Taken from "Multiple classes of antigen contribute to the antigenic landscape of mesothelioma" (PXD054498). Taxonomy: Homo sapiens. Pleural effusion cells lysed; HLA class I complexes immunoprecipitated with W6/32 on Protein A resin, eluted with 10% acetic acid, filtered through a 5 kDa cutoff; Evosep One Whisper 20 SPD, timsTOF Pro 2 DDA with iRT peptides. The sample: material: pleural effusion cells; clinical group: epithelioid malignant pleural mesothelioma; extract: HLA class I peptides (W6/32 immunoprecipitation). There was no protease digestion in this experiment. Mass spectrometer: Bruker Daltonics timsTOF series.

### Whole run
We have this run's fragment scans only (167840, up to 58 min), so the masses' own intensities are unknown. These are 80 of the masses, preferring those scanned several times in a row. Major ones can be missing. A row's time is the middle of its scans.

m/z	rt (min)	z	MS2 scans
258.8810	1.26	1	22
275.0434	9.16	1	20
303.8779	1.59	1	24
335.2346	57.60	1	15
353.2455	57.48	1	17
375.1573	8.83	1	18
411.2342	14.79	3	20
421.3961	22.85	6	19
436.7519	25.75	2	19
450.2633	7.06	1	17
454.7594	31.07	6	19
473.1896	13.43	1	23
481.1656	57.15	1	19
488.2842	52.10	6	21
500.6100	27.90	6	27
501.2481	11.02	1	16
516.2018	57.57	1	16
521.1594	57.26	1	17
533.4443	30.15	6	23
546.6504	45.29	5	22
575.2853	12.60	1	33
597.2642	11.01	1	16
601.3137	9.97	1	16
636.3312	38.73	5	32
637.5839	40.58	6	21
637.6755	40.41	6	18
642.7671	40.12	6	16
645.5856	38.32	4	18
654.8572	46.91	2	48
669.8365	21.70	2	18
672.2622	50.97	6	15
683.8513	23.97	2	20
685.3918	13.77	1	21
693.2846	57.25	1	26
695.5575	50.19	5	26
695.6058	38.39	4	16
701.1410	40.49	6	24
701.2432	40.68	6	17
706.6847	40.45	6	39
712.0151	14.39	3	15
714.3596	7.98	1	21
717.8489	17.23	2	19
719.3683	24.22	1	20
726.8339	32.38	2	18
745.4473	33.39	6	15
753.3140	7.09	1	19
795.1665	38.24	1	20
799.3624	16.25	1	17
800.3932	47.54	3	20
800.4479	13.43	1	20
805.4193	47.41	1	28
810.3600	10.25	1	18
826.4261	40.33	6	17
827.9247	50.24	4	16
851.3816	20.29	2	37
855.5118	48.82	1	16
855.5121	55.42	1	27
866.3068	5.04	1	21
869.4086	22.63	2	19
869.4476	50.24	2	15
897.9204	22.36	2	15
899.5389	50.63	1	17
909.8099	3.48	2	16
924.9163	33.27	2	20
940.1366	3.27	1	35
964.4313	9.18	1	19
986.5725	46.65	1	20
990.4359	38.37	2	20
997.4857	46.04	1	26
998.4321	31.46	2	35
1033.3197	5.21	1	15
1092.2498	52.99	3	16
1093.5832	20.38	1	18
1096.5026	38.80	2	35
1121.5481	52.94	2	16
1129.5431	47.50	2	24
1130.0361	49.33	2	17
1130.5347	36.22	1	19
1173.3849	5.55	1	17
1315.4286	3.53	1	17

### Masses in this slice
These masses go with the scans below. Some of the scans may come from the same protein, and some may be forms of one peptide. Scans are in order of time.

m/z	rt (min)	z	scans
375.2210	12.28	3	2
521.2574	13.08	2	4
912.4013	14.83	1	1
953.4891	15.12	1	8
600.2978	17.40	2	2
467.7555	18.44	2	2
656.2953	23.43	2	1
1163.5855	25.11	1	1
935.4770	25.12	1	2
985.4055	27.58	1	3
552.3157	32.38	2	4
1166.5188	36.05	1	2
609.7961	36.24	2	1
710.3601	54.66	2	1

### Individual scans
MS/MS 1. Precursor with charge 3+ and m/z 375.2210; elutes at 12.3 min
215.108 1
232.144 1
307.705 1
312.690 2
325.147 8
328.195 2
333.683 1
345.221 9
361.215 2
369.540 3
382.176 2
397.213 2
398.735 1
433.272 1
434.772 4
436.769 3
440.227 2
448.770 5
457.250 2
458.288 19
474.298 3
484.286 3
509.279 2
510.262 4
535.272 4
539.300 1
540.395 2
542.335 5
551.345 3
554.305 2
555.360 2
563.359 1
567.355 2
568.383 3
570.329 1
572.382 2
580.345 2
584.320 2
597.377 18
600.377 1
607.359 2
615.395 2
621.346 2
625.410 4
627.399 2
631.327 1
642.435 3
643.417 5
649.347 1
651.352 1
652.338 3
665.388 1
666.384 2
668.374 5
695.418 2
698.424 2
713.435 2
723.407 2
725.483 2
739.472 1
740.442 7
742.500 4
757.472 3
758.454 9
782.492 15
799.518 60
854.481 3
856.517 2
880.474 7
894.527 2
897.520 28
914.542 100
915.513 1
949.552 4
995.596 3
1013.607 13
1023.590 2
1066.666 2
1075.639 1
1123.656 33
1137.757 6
Peak annotations:
| m/z | ion |
|---|---|
| 232.144 | y2 +GR |
| 345.221 | y3 +L |
| 307.705 | y5++ +RI |
| 742.500 | y6 +K |
| 799.518 | y7 +G |
| 325.147 | b3 +[Gln->pyro-Glu]-QVN |
| 382.176 | b4 +G |
| 510.262 | b5 +K |
| 333.683 | b6++ +R |
| 949.552 | b9 +ILG |
| 215.108 | y2-NH3 |
| 328.195 | y3-NH3 |
| 597.377 | y5-NH3 |
| 725.483 | y6-NH3 |
| 782.492 | y7-NH3 |
| 448.770 | y8-NH3++ |
| 995.596 | y9-NH3 |
| 649.347 | b6-NH3 |
| 369.540 | p-NH3+++ |
| 1123.656 | p |
Candidates, best first:
#1 [Gln->pyro-Glu]-QVNGKRILGR, 80%
#2 something else, 20%
Protein: Septin-9 (SEPTIN9, Q9UHD8), if the peptide is right

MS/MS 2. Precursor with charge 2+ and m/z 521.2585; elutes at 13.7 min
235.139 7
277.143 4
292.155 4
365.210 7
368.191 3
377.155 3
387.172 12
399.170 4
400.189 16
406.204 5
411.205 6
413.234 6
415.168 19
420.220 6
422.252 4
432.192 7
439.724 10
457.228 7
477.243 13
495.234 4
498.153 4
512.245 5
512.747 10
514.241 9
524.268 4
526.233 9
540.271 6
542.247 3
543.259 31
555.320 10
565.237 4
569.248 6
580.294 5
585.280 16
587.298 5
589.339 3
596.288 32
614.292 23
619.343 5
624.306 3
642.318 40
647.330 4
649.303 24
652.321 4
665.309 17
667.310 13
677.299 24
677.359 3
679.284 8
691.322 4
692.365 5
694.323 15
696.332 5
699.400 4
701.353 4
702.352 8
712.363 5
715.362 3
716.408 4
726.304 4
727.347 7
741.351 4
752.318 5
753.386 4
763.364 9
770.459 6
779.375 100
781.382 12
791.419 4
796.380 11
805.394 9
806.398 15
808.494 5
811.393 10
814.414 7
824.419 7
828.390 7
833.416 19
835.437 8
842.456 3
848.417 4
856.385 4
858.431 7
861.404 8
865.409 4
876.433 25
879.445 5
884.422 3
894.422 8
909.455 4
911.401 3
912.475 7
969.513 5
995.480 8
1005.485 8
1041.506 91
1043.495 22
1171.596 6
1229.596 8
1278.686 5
Peak annotations:
| m/z | ion |
|---|---|
| 365.210 | y3 +KAF |
| 585.280 | y5 +GY |
| 642.318 | y6 +G |
| 779.375 | y7 +H |
| 439.724 | y8++ +V |
| 400.189 | b3 +YVH |
| 457.228 | b4 +G |
| 514.241 | b5 +G |
| 677.299 | b6 +Y |
| 805.394 | b7 +K |
| 876.433 | b8 +A |
| 861.404 | y8-NH3 |
| 858.431 | b8-H2O |
| 235.139 | a2 |
| 649.303 | a6 |
| 512.245 | p-H2O++ |
| 512.747 | p-NH3++ |
| 1041.506 | p |
| 406.204 | int(GGYK) |
| 415.168 | int(HGGY) |
| 420.220 | int(GYKA) |
Candidates, best first:
#1 YVHGGYKAF, 99%
Protein: Attractin (ATRN, O75882)

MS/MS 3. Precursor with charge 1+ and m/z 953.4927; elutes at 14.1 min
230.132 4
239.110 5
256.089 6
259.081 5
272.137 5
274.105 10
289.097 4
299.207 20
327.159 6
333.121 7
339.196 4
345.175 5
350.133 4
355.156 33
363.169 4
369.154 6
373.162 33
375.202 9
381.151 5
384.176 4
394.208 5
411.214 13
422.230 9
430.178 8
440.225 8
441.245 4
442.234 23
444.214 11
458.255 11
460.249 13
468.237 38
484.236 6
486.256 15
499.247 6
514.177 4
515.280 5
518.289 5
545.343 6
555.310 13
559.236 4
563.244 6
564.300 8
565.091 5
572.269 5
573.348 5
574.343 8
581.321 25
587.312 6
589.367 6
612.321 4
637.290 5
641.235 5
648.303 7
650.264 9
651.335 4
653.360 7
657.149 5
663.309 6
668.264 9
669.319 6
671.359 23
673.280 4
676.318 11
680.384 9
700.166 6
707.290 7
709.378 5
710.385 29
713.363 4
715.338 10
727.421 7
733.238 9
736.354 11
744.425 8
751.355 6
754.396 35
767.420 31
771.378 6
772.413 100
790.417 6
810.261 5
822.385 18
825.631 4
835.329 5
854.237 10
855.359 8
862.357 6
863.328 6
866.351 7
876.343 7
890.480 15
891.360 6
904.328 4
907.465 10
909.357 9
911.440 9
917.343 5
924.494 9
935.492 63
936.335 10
Peak annotations:
| m/z | ion |
|---|---|
| 411.214 | y3 +KTY |
| 468.237 | y4 +G |
| 581.321 | y5 +I |
| 680.384 | y6 +V |
| 767.420 | y7 +S |
| 274.105 | b3 +GES |
| 373.162 | b4 +V |
| 486.256 | b5 +I |
| 671.359 | b7 +GK |
| 772.413 | b8 +T |
| 564.300 | y5-NH3 |
| 355.156 | b4-H2O |
| 653.360 | b7-H2O |
| 754.396 | b8-H2O |
| 345.175 | a4 |
| 458.255 | a5 |
| 935.492 | p-H2O |
| 299.207 | int(IGK) |
Candidates, best first:
#1 GESVIGKTY, 99%
Protein: Rho GTPase-activating protein 21 (ARHGAP21, Q5T5U3) (or a close relative)

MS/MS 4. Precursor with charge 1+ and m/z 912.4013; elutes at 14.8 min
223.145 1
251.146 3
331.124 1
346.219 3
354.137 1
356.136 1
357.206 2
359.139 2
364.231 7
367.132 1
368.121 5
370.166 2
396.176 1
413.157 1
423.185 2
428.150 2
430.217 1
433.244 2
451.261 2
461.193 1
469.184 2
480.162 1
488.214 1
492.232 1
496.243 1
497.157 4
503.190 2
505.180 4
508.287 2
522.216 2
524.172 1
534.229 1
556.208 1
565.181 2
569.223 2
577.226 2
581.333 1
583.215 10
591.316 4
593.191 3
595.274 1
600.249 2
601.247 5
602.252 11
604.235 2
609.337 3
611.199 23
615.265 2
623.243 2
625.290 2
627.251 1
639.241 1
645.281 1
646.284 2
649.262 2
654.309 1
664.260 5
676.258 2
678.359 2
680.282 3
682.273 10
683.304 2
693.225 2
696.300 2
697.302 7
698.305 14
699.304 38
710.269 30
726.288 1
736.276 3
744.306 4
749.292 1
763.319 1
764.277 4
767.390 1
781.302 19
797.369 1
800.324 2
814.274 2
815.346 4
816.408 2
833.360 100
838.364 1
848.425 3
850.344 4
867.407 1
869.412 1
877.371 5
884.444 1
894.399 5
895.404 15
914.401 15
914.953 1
Peak annotations:
| m/z | ion |
|---|---|
| 797.369 | y7 |
| 497.157 | b4 |
| 611.199 | b5 +N |
| 710.269 | b6 +V |
| 781.302 | b7 +A |
| 593.191 | b5-H2O |
| 764.277 | b7-NH3 |
| 682.273 | a6 |
Candidates, best first:
#1 DHDENVAL, 99%
Protein: Transportin-2 (TNPO2, O14787)

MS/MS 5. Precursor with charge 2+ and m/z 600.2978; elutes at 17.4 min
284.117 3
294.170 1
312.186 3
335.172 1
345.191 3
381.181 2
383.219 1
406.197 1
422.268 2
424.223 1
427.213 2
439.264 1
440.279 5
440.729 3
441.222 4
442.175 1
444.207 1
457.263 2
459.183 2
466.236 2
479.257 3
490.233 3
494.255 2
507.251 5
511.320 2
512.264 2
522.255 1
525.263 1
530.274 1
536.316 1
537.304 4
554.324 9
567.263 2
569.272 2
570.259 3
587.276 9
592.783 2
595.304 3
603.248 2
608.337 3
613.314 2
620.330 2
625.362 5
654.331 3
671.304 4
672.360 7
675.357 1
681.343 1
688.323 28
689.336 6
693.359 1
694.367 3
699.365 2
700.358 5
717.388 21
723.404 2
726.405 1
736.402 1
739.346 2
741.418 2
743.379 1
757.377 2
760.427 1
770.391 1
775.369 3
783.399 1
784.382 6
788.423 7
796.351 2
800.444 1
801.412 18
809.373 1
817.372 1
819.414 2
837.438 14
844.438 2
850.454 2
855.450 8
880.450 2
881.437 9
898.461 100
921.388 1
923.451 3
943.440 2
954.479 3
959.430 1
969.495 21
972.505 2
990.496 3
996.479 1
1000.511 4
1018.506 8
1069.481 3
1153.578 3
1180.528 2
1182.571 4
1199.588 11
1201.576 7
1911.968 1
Peak annotations:
| m/z | ion |
|---|---|
| 459.183 | y3 +NYY |
| 587.276 | y4 +K |
| 688.323 | y5 +T |
| 801.412 | y6 +L |
| 898.461 | y7 +P |
| 969.495 | y8 +A |
| 512.264 | b5 |
| 613.314 | b6 +T |
| 855.450 | b8 +KN |
| 1018.506 | b9 +Y |
| 569.272 | y4-H2O |
| 671.304 | y5-NH3 |
| 783.399 | y6-H2O |
| 784.382 | y6-NH3 |
| 880.450 | y7-H2O |
| 881.437 | y7-NH3 |
| 440.729 | y7-H2O++ |
| 441.222 | y7-NH3++ |
| 494.255 | b5-H2O |
| 595.304 | b6-H2O |
| 723.404 | b7-H2O |
| 837.438 | b8-H2O |
| 1000.511 | b9-H2O |
| 1199.588 | p |
| 312.186 | int(PLT) |
| 383.219 | int(TAPL) |
| 440.279 | int(PLTK) |
| 507.251 | int(TKNY) |
| 554.324 | int(PLTKN) |
| 717.388 | int(PLTKNY) |
| 689.336 | y5 iso1 |
Candidates, best first:
#1 ETAPLTKNYY, 99%
Protein: Rho guanine nucleotide exchange factor 6 (ARHGEF6, Q15052)

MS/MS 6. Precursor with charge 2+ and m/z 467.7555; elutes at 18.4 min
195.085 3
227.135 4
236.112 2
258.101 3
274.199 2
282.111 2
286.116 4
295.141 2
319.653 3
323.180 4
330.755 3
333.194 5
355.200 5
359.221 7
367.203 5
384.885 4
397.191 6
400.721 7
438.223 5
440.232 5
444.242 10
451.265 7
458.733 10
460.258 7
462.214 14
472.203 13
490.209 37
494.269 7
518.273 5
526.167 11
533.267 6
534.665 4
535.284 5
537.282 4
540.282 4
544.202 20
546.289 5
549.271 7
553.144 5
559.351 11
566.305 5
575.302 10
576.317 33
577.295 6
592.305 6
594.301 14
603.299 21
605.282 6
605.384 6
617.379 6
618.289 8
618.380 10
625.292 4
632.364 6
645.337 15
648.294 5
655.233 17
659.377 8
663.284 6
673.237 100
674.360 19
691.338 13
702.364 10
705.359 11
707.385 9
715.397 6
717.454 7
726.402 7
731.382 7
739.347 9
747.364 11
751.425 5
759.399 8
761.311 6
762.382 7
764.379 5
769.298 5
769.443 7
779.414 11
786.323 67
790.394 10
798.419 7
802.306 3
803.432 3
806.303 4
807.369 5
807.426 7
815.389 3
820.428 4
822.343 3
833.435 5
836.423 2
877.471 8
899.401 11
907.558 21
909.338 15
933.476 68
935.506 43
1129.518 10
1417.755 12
Peak annotations:
| m/z | ion |
|---|---|
| 877.471 | y8 |
| 195.085 | b2 +GH |
| 282.111 | b3 +S |
| 490.209 | b5 +AH |
| 603.299 | b6 +I |
| 702.364 | b7 +V |
| 803.432 | b8 +T |
| 472.203 | b5-H2O |
| 462.214 | a5 |
| 575.302 | a6 |
| 674.360 | a7 |
| 458.733 | p-H2O++ |
Candidates, best first:
#1 GHSAHIVTL, 90%
Protein: Attractin (ATRN, O75882)

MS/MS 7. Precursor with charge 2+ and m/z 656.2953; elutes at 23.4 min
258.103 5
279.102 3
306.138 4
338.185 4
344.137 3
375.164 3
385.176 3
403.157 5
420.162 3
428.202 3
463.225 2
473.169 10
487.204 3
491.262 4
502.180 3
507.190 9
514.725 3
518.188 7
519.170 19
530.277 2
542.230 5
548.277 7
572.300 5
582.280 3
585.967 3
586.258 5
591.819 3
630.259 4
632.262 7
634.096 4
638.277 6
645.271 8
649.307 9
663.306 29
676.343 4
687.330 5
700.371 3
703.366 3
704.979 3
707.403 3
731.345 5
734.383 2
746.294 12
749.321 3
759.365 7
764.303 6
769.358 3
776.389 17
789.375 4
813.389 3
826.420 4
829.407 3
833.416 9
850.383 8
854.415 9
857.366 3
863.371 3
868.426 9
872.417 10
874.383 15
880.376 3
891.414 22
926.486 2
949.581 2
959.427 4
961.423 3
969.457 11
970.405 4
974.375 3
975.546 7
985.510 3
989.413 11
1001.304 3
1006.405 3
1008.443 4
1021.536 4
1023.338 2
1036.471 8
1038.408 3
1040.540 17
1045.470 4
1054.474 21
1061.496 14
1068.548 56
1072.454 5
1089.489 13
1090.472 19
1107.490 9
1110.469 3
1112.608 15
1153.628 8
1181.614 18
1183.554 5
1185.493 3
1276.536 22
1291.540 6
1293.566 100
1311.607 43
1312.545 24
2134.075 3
Peak annotations:
| m/z | ion |
|---|---|
| 306.138 | y2 +TW |
| 548.277 | y4 +KN |
| 663.306 | y5 +D |
| 776.389 | y6 +L |
| 891.414 | y7 +D |
| 1054.474 | y8 +Y |
| 258.103 | b2 +QE |
| 764.303 | b6 |
| 1107.490 | b9 +KNT |
| 530.277 | y4-H2O |
| 759.365 | y6-NH3 |
| 1036.471 | y8-H2O |
| 403.157 | b3-H2O |
| 518.188 | b4-H2O |
| 519.170 | b4-NH3 |
| 632.262 | b5-NH3 |
| 746.294 | b6-H2O |
| 874.383 | b7-H2O |
| 989.413 | b8-NH3 |
| 1089.489 | b9-H2O |
| 1090.472 | b9-NH3 |
| 344.137 | int(DLD) |
Candidates, best first:
#1 QEYDLDKNTW, 99%
Protein: Attractin (ATRN, O75882)

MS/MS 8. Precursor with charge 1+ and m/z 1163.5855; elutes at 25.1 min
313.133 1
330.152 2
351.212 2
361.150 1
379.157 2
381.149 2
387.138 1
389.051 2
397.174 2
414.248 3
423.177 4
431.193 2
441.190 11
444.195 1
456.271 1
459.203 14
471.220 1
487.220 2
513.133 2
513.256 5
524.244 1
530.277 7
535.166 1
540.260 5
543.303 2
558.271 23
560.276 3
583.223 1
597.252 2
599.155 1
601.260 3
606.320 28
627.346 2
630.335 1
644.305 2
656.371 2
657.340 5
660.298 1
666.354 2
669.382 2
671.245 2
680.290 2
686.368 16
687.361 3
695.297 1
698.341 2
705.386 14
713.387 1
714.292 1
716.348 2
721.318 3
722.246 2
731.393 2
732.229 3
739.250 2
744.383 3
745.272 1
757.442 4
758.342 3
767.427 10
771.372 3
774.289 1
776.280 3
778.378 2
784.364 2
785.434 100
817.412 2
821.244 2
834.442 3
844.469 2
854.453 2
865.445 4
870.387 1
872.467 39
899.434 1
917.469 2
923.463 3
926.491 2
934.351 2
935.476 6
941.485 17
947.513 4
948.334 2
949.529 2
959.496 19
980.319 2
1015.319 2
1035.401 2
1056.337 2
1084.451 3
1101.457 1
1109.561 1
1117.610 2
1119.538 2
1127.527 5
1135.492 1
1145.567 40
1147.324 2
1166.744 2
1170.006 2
Peak annotations:
| m/z | ion |
|---|---|
| 379.157 | y3 +SSW |
| 606.320 | y5 +KV |
| 705.386 | y6 +V |
| 935.476 | y8 +TE |
| 459.203 | b4 |
| 558.271 | b5 +V |
| 686.368 | b6 +K |
| 785.434 | b7 +V |
| 872.467 | b8 +S |
| 959.496 | b9 +S |
| 361.150 | y3-H2O |
| 817.412 | y7-NH3 |
| 917.469 | y8-H2O |
| 540.260 | b5-H2O |
| 767.427 | b7-H2O |
| 854.453 | b8-H2O |
| 941.485 | b9-H2O |
| 530.277 | a5 |
| 757.442 | a7 |
| 844.469 | a8 |
| 1145.567 | p-H2O |
| 456.271 | int(EVKV) |
| 687.361 | b6 iso1 |
Candidates, best first:
#1 EVTEVKVSSW, 99%
Protein: Ornithine decarboxylase antizyme 2 (OAZ2, O95190)

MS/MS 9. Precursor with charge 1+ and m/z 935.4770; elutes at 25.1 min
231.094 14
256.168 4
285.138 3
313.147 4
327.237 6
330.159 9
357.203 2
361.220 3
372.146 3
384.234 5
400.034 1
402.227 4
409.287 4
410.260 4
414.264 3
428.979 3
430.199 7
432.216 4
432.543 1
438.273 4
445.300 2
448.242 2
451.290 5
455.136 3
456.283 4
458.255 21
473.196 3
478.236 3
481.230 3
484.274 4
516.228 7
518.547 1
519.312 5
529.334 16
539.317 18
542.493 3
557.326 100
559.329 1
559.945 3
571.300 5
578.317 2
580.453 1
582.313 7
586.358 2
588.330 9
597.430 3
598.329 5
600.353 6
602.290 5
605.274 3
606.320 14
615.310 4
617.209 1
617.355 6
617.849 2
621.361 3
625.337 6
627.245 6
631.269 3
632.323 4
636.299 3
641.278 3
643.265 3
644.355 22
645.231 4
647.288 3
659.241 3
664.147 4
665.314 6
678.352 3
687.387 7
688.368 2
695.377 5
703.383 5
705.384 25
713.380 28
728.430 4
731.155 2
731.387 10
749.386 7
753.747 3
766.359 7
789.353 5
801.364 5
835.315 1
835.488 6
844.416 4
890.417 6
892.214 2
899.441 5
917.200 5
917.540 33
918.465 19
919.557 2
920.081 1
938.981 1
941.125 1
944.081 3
Relative to scan 8, this peptide measures about 228.11 Da lighter. Recurring here: that scan's y5 and y6. Moved by the same mass: that scan's b4 to 231.094 (b2 here), b5 to 330.159 (b3 here), b6 to 458.255 (b4 here), b7 to 557.326 (b5 here), b8 to 644.355 (b6 here).
Peak annotations:
| m/z | ion |
|---|---|
| 606.320 | y5 |
| 705.384 | y6 +V |
| 231.094 | b2 +TE |
| 330.159 | b3 +V |
| 458.255 | b4 +K |
| 557.326 | b5 +V |
| 644.355 | b6 +S |
| 731.387 | b7 +S |
| 687.387 | y6-H2O |
| 688.368 | y6-NH3 |
| 539.317 | b5-H2O |
| 713.380 | b7-H2O |
| 529.334 | a5 |
| 703.383 | a7 |
| 918.465 | p-NH3 |
| 327.237 | int(VKV) |
| 402.227 | int(KVSS) |
| 414.264 | int(VKVS) |
| 456.283 | int(EVKV) |
Candidates, best first:
#1 TEVKVSSW, 99%
Protein: Ornithine decarboxylase antizyme 2 (OAZ2, O95190)

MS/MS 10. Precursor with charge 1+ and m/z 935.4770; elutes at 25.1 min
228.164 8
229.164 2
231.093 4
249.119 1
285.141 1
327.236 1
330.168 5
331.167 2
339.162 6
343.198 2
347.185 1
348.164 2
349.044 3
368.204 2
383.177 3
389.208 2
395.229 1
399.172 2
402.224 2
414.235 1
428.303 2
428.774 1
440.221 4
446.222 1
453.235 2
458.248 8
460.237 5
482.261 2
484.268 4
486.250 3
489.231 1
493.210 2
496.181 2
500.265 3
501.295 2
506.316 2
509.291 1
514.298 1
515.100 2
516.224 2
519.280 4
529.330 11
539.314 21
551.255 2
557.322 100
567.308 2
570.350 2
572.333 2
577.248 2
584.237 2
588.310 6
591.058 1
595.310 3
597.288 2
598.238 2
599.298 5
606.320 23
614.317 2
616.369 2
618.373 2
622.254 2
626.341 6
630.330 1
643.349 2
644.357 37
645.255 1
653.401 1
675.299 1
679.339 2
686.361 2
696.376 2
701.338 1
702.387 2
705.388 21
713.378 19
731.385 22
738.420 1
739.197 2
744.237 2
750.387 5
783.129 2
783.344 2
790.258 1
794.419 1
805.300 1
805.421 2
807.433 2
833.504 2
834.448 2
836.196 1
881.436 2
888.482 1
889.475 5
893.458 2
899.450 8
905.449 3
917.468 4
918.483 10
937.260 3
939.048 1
Same precursor as scan 9 and at about the same time. Shared peaks include scan 9's b2, b3, b4, b5, b6, b7, y5 and y6.
Peak annotations:
| m/z | ion |
|---|---|
| 606.320 | y5 |
| 705.388 | y6 +V |
| 834.448 | y7 +E |
| 231.093 | b2 +TE |
| 330.168 | b3 +V |
| 458.248 | b4 +K |
| 557.322 | b5 +V |
| 644.357 | b6 +S |
| 731.385 | b7 +S |
| 588.310 | y5-H2O |
| 539.314 | b5-H2O |
| 626.341 | b6-H2O |
| 713.378 | b7-H2O |
| 529.330 | a5 |
| 616.369 | a6 |
| 917.468 | p-H2O |
| 327.236 | int(VKV) |
| 331.167 | b3 iso1 |
Candidates, best first:
#1 TEVKVSSW, 99%
Protein: Ornithine decarboxylase antizyme 2 (OAZ2, O95190)

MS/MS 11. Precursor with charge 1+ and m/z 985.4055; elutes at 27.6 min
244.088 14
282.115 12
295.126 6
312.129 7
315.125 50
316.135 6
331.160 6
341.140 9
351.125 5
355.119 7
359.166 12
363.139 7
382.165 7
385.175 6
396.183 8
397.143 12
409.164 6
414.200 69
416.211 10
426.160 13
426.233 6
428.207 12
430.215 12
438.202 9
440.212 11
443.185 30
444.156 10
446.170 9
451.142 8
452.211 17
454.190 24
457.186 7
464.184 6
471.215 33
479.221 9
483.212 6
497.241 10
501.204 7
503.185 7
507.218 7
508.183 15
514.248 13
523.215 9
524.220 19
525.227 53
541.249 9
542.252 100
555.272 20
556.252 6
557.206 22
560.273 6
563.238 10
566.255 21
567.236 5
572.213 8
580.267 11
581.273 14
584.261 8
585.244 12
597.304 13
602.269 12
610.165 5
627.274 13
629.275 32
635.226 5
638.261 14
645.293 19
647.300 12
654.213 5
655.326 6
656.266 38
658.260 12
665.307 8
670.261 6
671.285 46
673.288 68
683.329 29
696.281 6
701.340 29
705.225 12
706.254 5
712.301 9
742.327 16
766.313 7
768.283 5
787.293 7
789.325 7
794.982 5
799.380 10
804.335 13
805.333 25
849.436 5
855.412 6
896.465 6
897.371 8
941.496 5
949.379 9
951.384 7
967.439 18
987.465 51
Peak annotations:
| m/z | ion |
|---|---|
| 444.156 | y3 +MMY |
| 572.213 | y5 +GA |
| 671.285 | y6 +V |
| 742.327 | y7 +A |
| 244.088 | b2 +NE |
| 315.125 | b3 +A |
| 414.200 | b4 +V |
| 471.215 | b5 +G |
| 542.252 | b6 +A |
| 673.288 | b7 +M |
| 804.335 | b8 +M |
| 396.183 | b4-H2O |
| 454.190 | b5-NH3 |
| 525.227 | b6-NH3 |
| 656.266 | b7-NH3 |
| 787.293 | b8-NH3 |
| 645.293 | a7 |
| 359.166 | int(VGAM) |
Candidates, best first:
#1 NEAVGAMMY, 99%
Protein: C-terminal-binding protein 2 (CTBP2, P56545)

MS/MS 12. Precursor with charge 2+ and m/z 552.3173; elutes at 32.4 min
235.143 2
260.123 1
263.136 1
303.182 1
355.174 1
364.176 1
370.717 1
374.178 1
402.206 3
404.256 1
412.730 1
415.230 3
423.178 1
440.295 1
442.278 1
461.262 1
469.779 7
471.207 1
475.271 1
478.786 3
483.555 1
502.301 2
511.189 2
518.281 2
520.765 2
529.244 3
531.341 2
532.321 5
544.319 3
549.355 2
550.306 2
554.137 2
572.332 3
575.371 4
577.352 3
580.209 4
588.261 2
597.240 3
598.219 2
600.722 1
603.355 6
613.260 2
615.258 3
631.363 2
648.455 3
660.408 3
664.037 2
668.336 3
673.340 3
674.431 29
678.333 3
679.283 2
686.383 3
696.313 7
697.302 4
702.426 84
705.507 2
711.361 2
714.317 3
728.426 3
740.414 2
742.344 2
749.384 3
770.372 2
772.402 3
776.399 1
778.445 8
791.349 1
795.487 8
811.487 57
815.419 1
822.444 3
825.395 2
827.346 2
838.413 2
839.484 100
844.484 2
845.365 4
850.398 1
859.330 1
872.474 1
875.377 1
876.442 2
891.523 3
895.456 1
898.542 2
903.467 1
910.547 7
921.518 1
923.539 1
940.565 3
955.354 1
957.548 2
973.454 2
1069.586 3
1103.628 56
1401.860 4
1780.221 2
Peak annotations:
| m/z | ion |
|---|---|
| 402.206 | y3 +HVF |
| 728.426 | y6 +RAV |
| 940.565 | y8 +VI |
| 263.136 | b2 +YV |
| 532.321 | b4 +IR |
| 603.355 | b5 +A |
| 702.426 | b6 +V |
| 839.484 | b7 +H |
| 469.779 | b8++ +V |
| 923.539 | y8-NH3 |
| 822.444 | b7-NH3 |
| 921.518 | b8-NH3 |
| 461.262 | b8-NH3++ |
| 235.143 | a2 |
| 575.371 | a5 |
| 674.431 | a6 |
| 811.487 | a7 |
| 1103.628 | p |
| 440.295 | int(VIRA) |
Candidates, best first:
#1 YVIRAVHVF, 99%
Protein: E3 ubiquitin-protein ligase rififylin (RFFL, Q8WZ73)

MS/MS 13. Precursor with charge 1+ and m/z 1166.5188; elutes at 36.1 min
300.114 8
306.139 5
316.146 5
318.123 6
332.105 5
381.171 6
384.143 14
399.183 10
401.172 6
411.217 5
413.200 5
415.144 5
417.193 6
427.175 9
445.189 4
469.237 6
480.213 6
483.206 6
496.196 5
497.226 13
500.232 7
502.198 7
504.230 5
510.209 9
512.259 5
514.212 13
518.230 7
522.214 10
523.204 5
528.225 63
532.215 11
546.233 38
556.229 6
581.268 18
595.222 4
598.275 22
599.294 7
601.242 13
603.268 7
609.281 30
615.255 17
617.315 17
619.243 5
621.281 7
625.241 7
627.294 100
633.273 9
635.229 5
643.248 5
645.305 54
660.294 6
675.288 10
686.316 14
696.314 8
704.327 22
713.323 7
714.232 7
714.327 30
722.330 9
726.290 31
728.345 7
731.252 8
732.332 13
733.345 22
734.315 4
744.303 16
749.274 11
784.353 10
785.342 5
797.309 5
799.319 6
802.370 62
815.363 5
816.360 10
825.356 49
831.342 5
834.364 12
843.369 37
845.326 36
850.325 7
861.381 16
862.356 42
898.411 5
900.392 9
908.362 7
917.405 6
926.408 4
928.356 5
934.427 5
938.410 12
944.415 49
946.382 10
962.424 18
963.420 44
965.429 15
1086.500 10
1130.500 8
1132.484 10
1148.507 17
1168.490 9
Peak annotations:
| m/z | ion |
|---|---|
| 306.139 | y2 +TW |
| 522.214 | y4 +SE |
| 621.281 | y5 +V |
| 722.330 | y6 +T |
| 938.410 | y8 +SE |
| 316.146 | b3 +DIS |
| 445.189 | b4 +E |
| 546.233 | b5 +T |
| 645.305 | b6 +V |
| 732.332 | b7 +S |
| 861.381 | b8 +E |
| 962.424 | b9 +T |
| 603.268 | y5-H2O |
| 704.327 | y6-H2O |
| 528.225 | b5-H2O |
| 627.294 | b6-H2O |
| 714.327 | b7-H2O |
| 843.369 | b8-H2O |
| 944.415 | b9-H2O |
| 417.193 | a4 |
| 617.315 | a6 |
| 934.427 | a9 |
| 1148.507 | p-H2O |
| 300.114 | int(SET-H2O) |
| 318.123 | int(SET) |
Candidates, best first:
#1 DISETVSETW, 99%
Protein: GTPase-activating protein and VPS9 domain-containing protein 1 (GAPVD1, Q14C86)
Likely co-fragmented peptide: DSYPDGNITW, charge 1, m/z 1167.49; its peaks: b6 635.229, b7 749.274, y7 802.370, b8 862.356, y8 965.429

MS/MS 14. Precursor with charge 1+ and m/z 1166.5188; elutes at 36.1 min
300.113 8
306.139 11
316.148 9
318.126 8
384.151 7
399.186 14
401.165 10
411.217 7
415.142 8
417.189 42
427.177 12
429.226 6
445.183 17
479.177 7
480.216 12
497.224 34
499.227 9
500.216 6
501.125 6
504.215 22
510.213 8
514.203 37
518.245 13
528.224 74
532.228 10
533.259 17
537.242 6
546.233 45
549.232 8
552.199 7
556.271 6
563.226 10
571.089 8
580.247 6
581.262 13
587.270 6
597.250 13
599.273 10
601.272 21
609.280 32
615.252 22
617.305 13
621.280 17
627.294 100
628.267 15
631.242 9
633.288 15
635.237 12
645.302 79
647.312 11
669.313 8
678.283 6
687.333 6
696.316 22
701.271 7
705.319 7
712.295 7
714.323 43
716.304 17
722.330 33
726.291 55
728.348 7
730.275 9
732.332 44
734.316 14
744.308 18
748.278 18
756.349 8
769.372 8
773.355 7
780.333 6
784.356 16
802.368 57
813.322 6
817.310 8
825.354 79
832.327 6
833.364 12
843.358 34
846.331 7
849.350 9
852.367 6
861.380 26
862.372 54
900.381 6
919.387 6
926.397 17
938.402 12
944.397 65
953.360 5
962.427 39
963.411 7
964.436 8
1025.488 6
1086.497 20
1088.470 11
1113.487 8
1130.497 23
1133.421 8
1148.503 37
Same precursor as scan 13 and at about the same time. Shared peaks include scan 13's b6, b7, b8, b9, y2, y5, y6 and y8.
Peak annotations:
| m/z | ion |
|---|---|
| 306.139 | y2 +TW |
| 621.280 | y5 +VSE |
| 722.330 | y6 +T |
| 938.402 | y8 +SE |
| 316.148 | b3 +DIS |
| 445.183 | b4 +E |
| 546.233 | b5 +T |
| 645.302 | b6 +V |
| 732.332 | b7 +S |
| 861.380 | b8 +E |
| 962.427 | b9 +T |
| 833.364 | y7-H2O |
| 528.224 | b5-H2O |
| 627.294 | b6-H2O |
| 714.323 | b7-H2O |
| 843.358 | b8-H2O |
| 944.397 | b9-H2O |
| 417.189 | a4 |
| 518.245 | a5 |
| 617.305 | a6 |
| 1148.503 | p-H2O |
| 300.113 | int(SET-H2O) |
| 318.126 | int(SET) |
Candidates, best first:
#1 DISETVSETW, 99%
Protein: GTPase-activating protein and VPS9 domain-containing protein 1 (GAPVD1, Q14C86)

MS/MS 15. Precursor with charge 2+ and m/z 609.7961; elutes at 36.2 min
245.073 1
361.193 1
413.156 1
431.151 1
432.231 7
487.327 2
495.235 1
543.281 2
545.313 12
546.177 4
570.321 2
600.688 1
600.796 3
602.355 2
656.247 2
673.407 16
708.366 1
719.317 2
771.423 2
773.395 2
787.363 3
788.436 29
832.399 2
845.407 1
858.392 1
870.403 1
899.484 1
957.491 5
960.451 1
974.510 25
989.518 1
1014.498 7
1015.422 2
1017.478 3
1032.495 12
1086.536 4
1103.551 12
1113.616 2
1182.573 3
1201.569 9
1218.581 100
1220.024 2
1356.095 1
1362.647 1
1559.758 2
Peak annotations:
| m/z | ion |
|---|---|
| 361.193 | y2 +RW |
| 432.231 | y3 +A |
| 545.313 | y4 +L |
| 673.407 | y5 +K |
| 788.436 | y6 +D |
| 974.510 | y7 +W |
| 1103.551 | y8 +E |
| 245.073 | b2 +DE |
| 431.151 | b3 +W |
| 546.177 | b4 +D |
| 858.392 | b7 +KLA |
| 1014.498 | b8 +R |
| 957.491 | y7-NH3 |
| 1218.581 | p |
| 543.281 | int(WDKL) |
Candidates, best first:
#1 DEWDKLARW, 99%
Protein: AMP deaminase 2 (AMPD2, Q01433)

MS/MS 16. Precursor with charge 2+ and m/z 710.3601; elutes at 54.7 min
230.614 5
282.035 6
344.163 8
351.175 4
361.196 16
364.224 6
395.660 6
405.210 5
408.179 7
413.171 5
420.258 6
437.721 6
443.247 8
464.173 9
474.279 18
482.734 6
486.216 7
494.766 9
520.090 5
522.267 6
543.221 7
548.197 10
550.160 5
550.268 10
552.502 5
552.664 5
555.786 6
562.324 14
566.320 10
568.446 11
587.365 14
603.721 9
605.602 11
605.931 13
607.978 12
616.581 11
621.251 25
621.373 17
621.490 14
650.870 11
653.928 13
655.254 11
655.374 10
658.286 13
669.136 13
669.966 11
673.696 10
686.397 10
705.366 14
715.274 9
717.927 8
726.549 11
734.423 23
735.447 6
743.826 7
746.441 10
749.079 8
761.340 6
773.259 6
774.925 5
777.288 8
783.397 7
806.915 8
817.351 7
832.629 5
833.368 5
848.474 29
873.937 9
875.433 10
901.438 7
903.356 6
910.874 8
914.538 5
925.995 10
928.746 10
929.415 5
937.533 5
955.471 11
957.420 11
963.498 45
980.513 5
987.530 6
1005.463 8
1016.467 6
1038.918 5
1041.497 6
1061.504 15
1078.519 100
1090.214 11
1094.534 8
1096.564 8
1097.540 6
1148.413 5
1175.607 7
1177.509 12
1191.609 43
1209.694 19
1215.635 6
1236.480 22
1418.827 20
Peak annotations:
| m/z | ion |
|---|---|
| 361.196 | y2 +RW |
| 474.279 | y3 +L |
| 587.365 | y4 +I |
| 734.423 | y5 +F |
| 848.474 | y6 +N |
| 963.498 | y7 +D |
| 1078.519 | y8 +D |
| 1191.609 | y9 +I |
| 833.368 | b7 |
| 1215.635 | b10 +ILR |
| 344.163 | y2-NH3 |
| 1061.504 | y8-NH3 |
| 929.415 | b8-NH3 |
Candidates, best first:
#1 DIIDDNFILRW, 99%
Protein: Interferon alpha/beta receptor 1 (IFNAR1, P17181)

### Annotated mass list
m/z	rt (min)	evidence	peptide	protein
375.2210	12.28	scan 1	[Gln->pyro-Glu]-QVNGKRILGR (uncertain)	SEPTIN9, if the peptide is right
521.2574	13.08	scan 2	YVHGGYKAF	ATRN
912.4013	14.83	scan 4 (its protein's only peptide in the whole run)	DHDENVAL	TNPO2 (rests on one peptide)
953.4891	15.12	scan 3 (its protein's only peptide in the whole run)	GESVIGKTY	ARHGAP21 (or a close relative) (rests on one peptide)
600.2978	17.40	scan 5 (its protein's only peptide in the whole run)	ETAPLTKNYY	ARHGEF6 (rests on one peptide)
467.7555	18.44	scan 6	GHSAHIVTL	ATRN
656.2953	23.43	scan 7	QEYDLDKNTW	ATRN
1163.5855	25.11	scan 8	EVTEVKVSSW	OAZ2
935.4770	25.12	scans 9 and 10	TEVKVSSW	OAZ2
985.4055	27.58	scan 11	NEAVGAMMY	CTBP2
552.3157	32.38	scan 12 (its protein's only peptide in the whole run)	YVIRAVHVF	RFFL (rests on one peptide)
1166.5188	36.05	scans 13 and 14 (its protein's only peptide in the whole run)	DISETVSETW	GAPVD1 (rests on one peptide)
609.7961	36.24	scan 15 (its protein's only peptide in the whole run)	DEWDKLARW	AMPD2 (rests on one peptide)
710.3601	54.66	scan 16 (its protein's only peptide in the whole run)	DIIDDNFILRW	IFNAR1 (rests on one peptide)

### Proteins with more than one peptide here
- Scans 2, 6 and 7: 3 peptides of Attractin (ATRN, O75882). These scans cover residues 446-454, 478-487 and 515-523 of its 1429 residues.
- Scans 8, 9 and 10: 2 peptides of Ornithine decarboxylase antizyme 2 (OAZ2, O95190). These scans cover residues 84-93 of its 189 residues.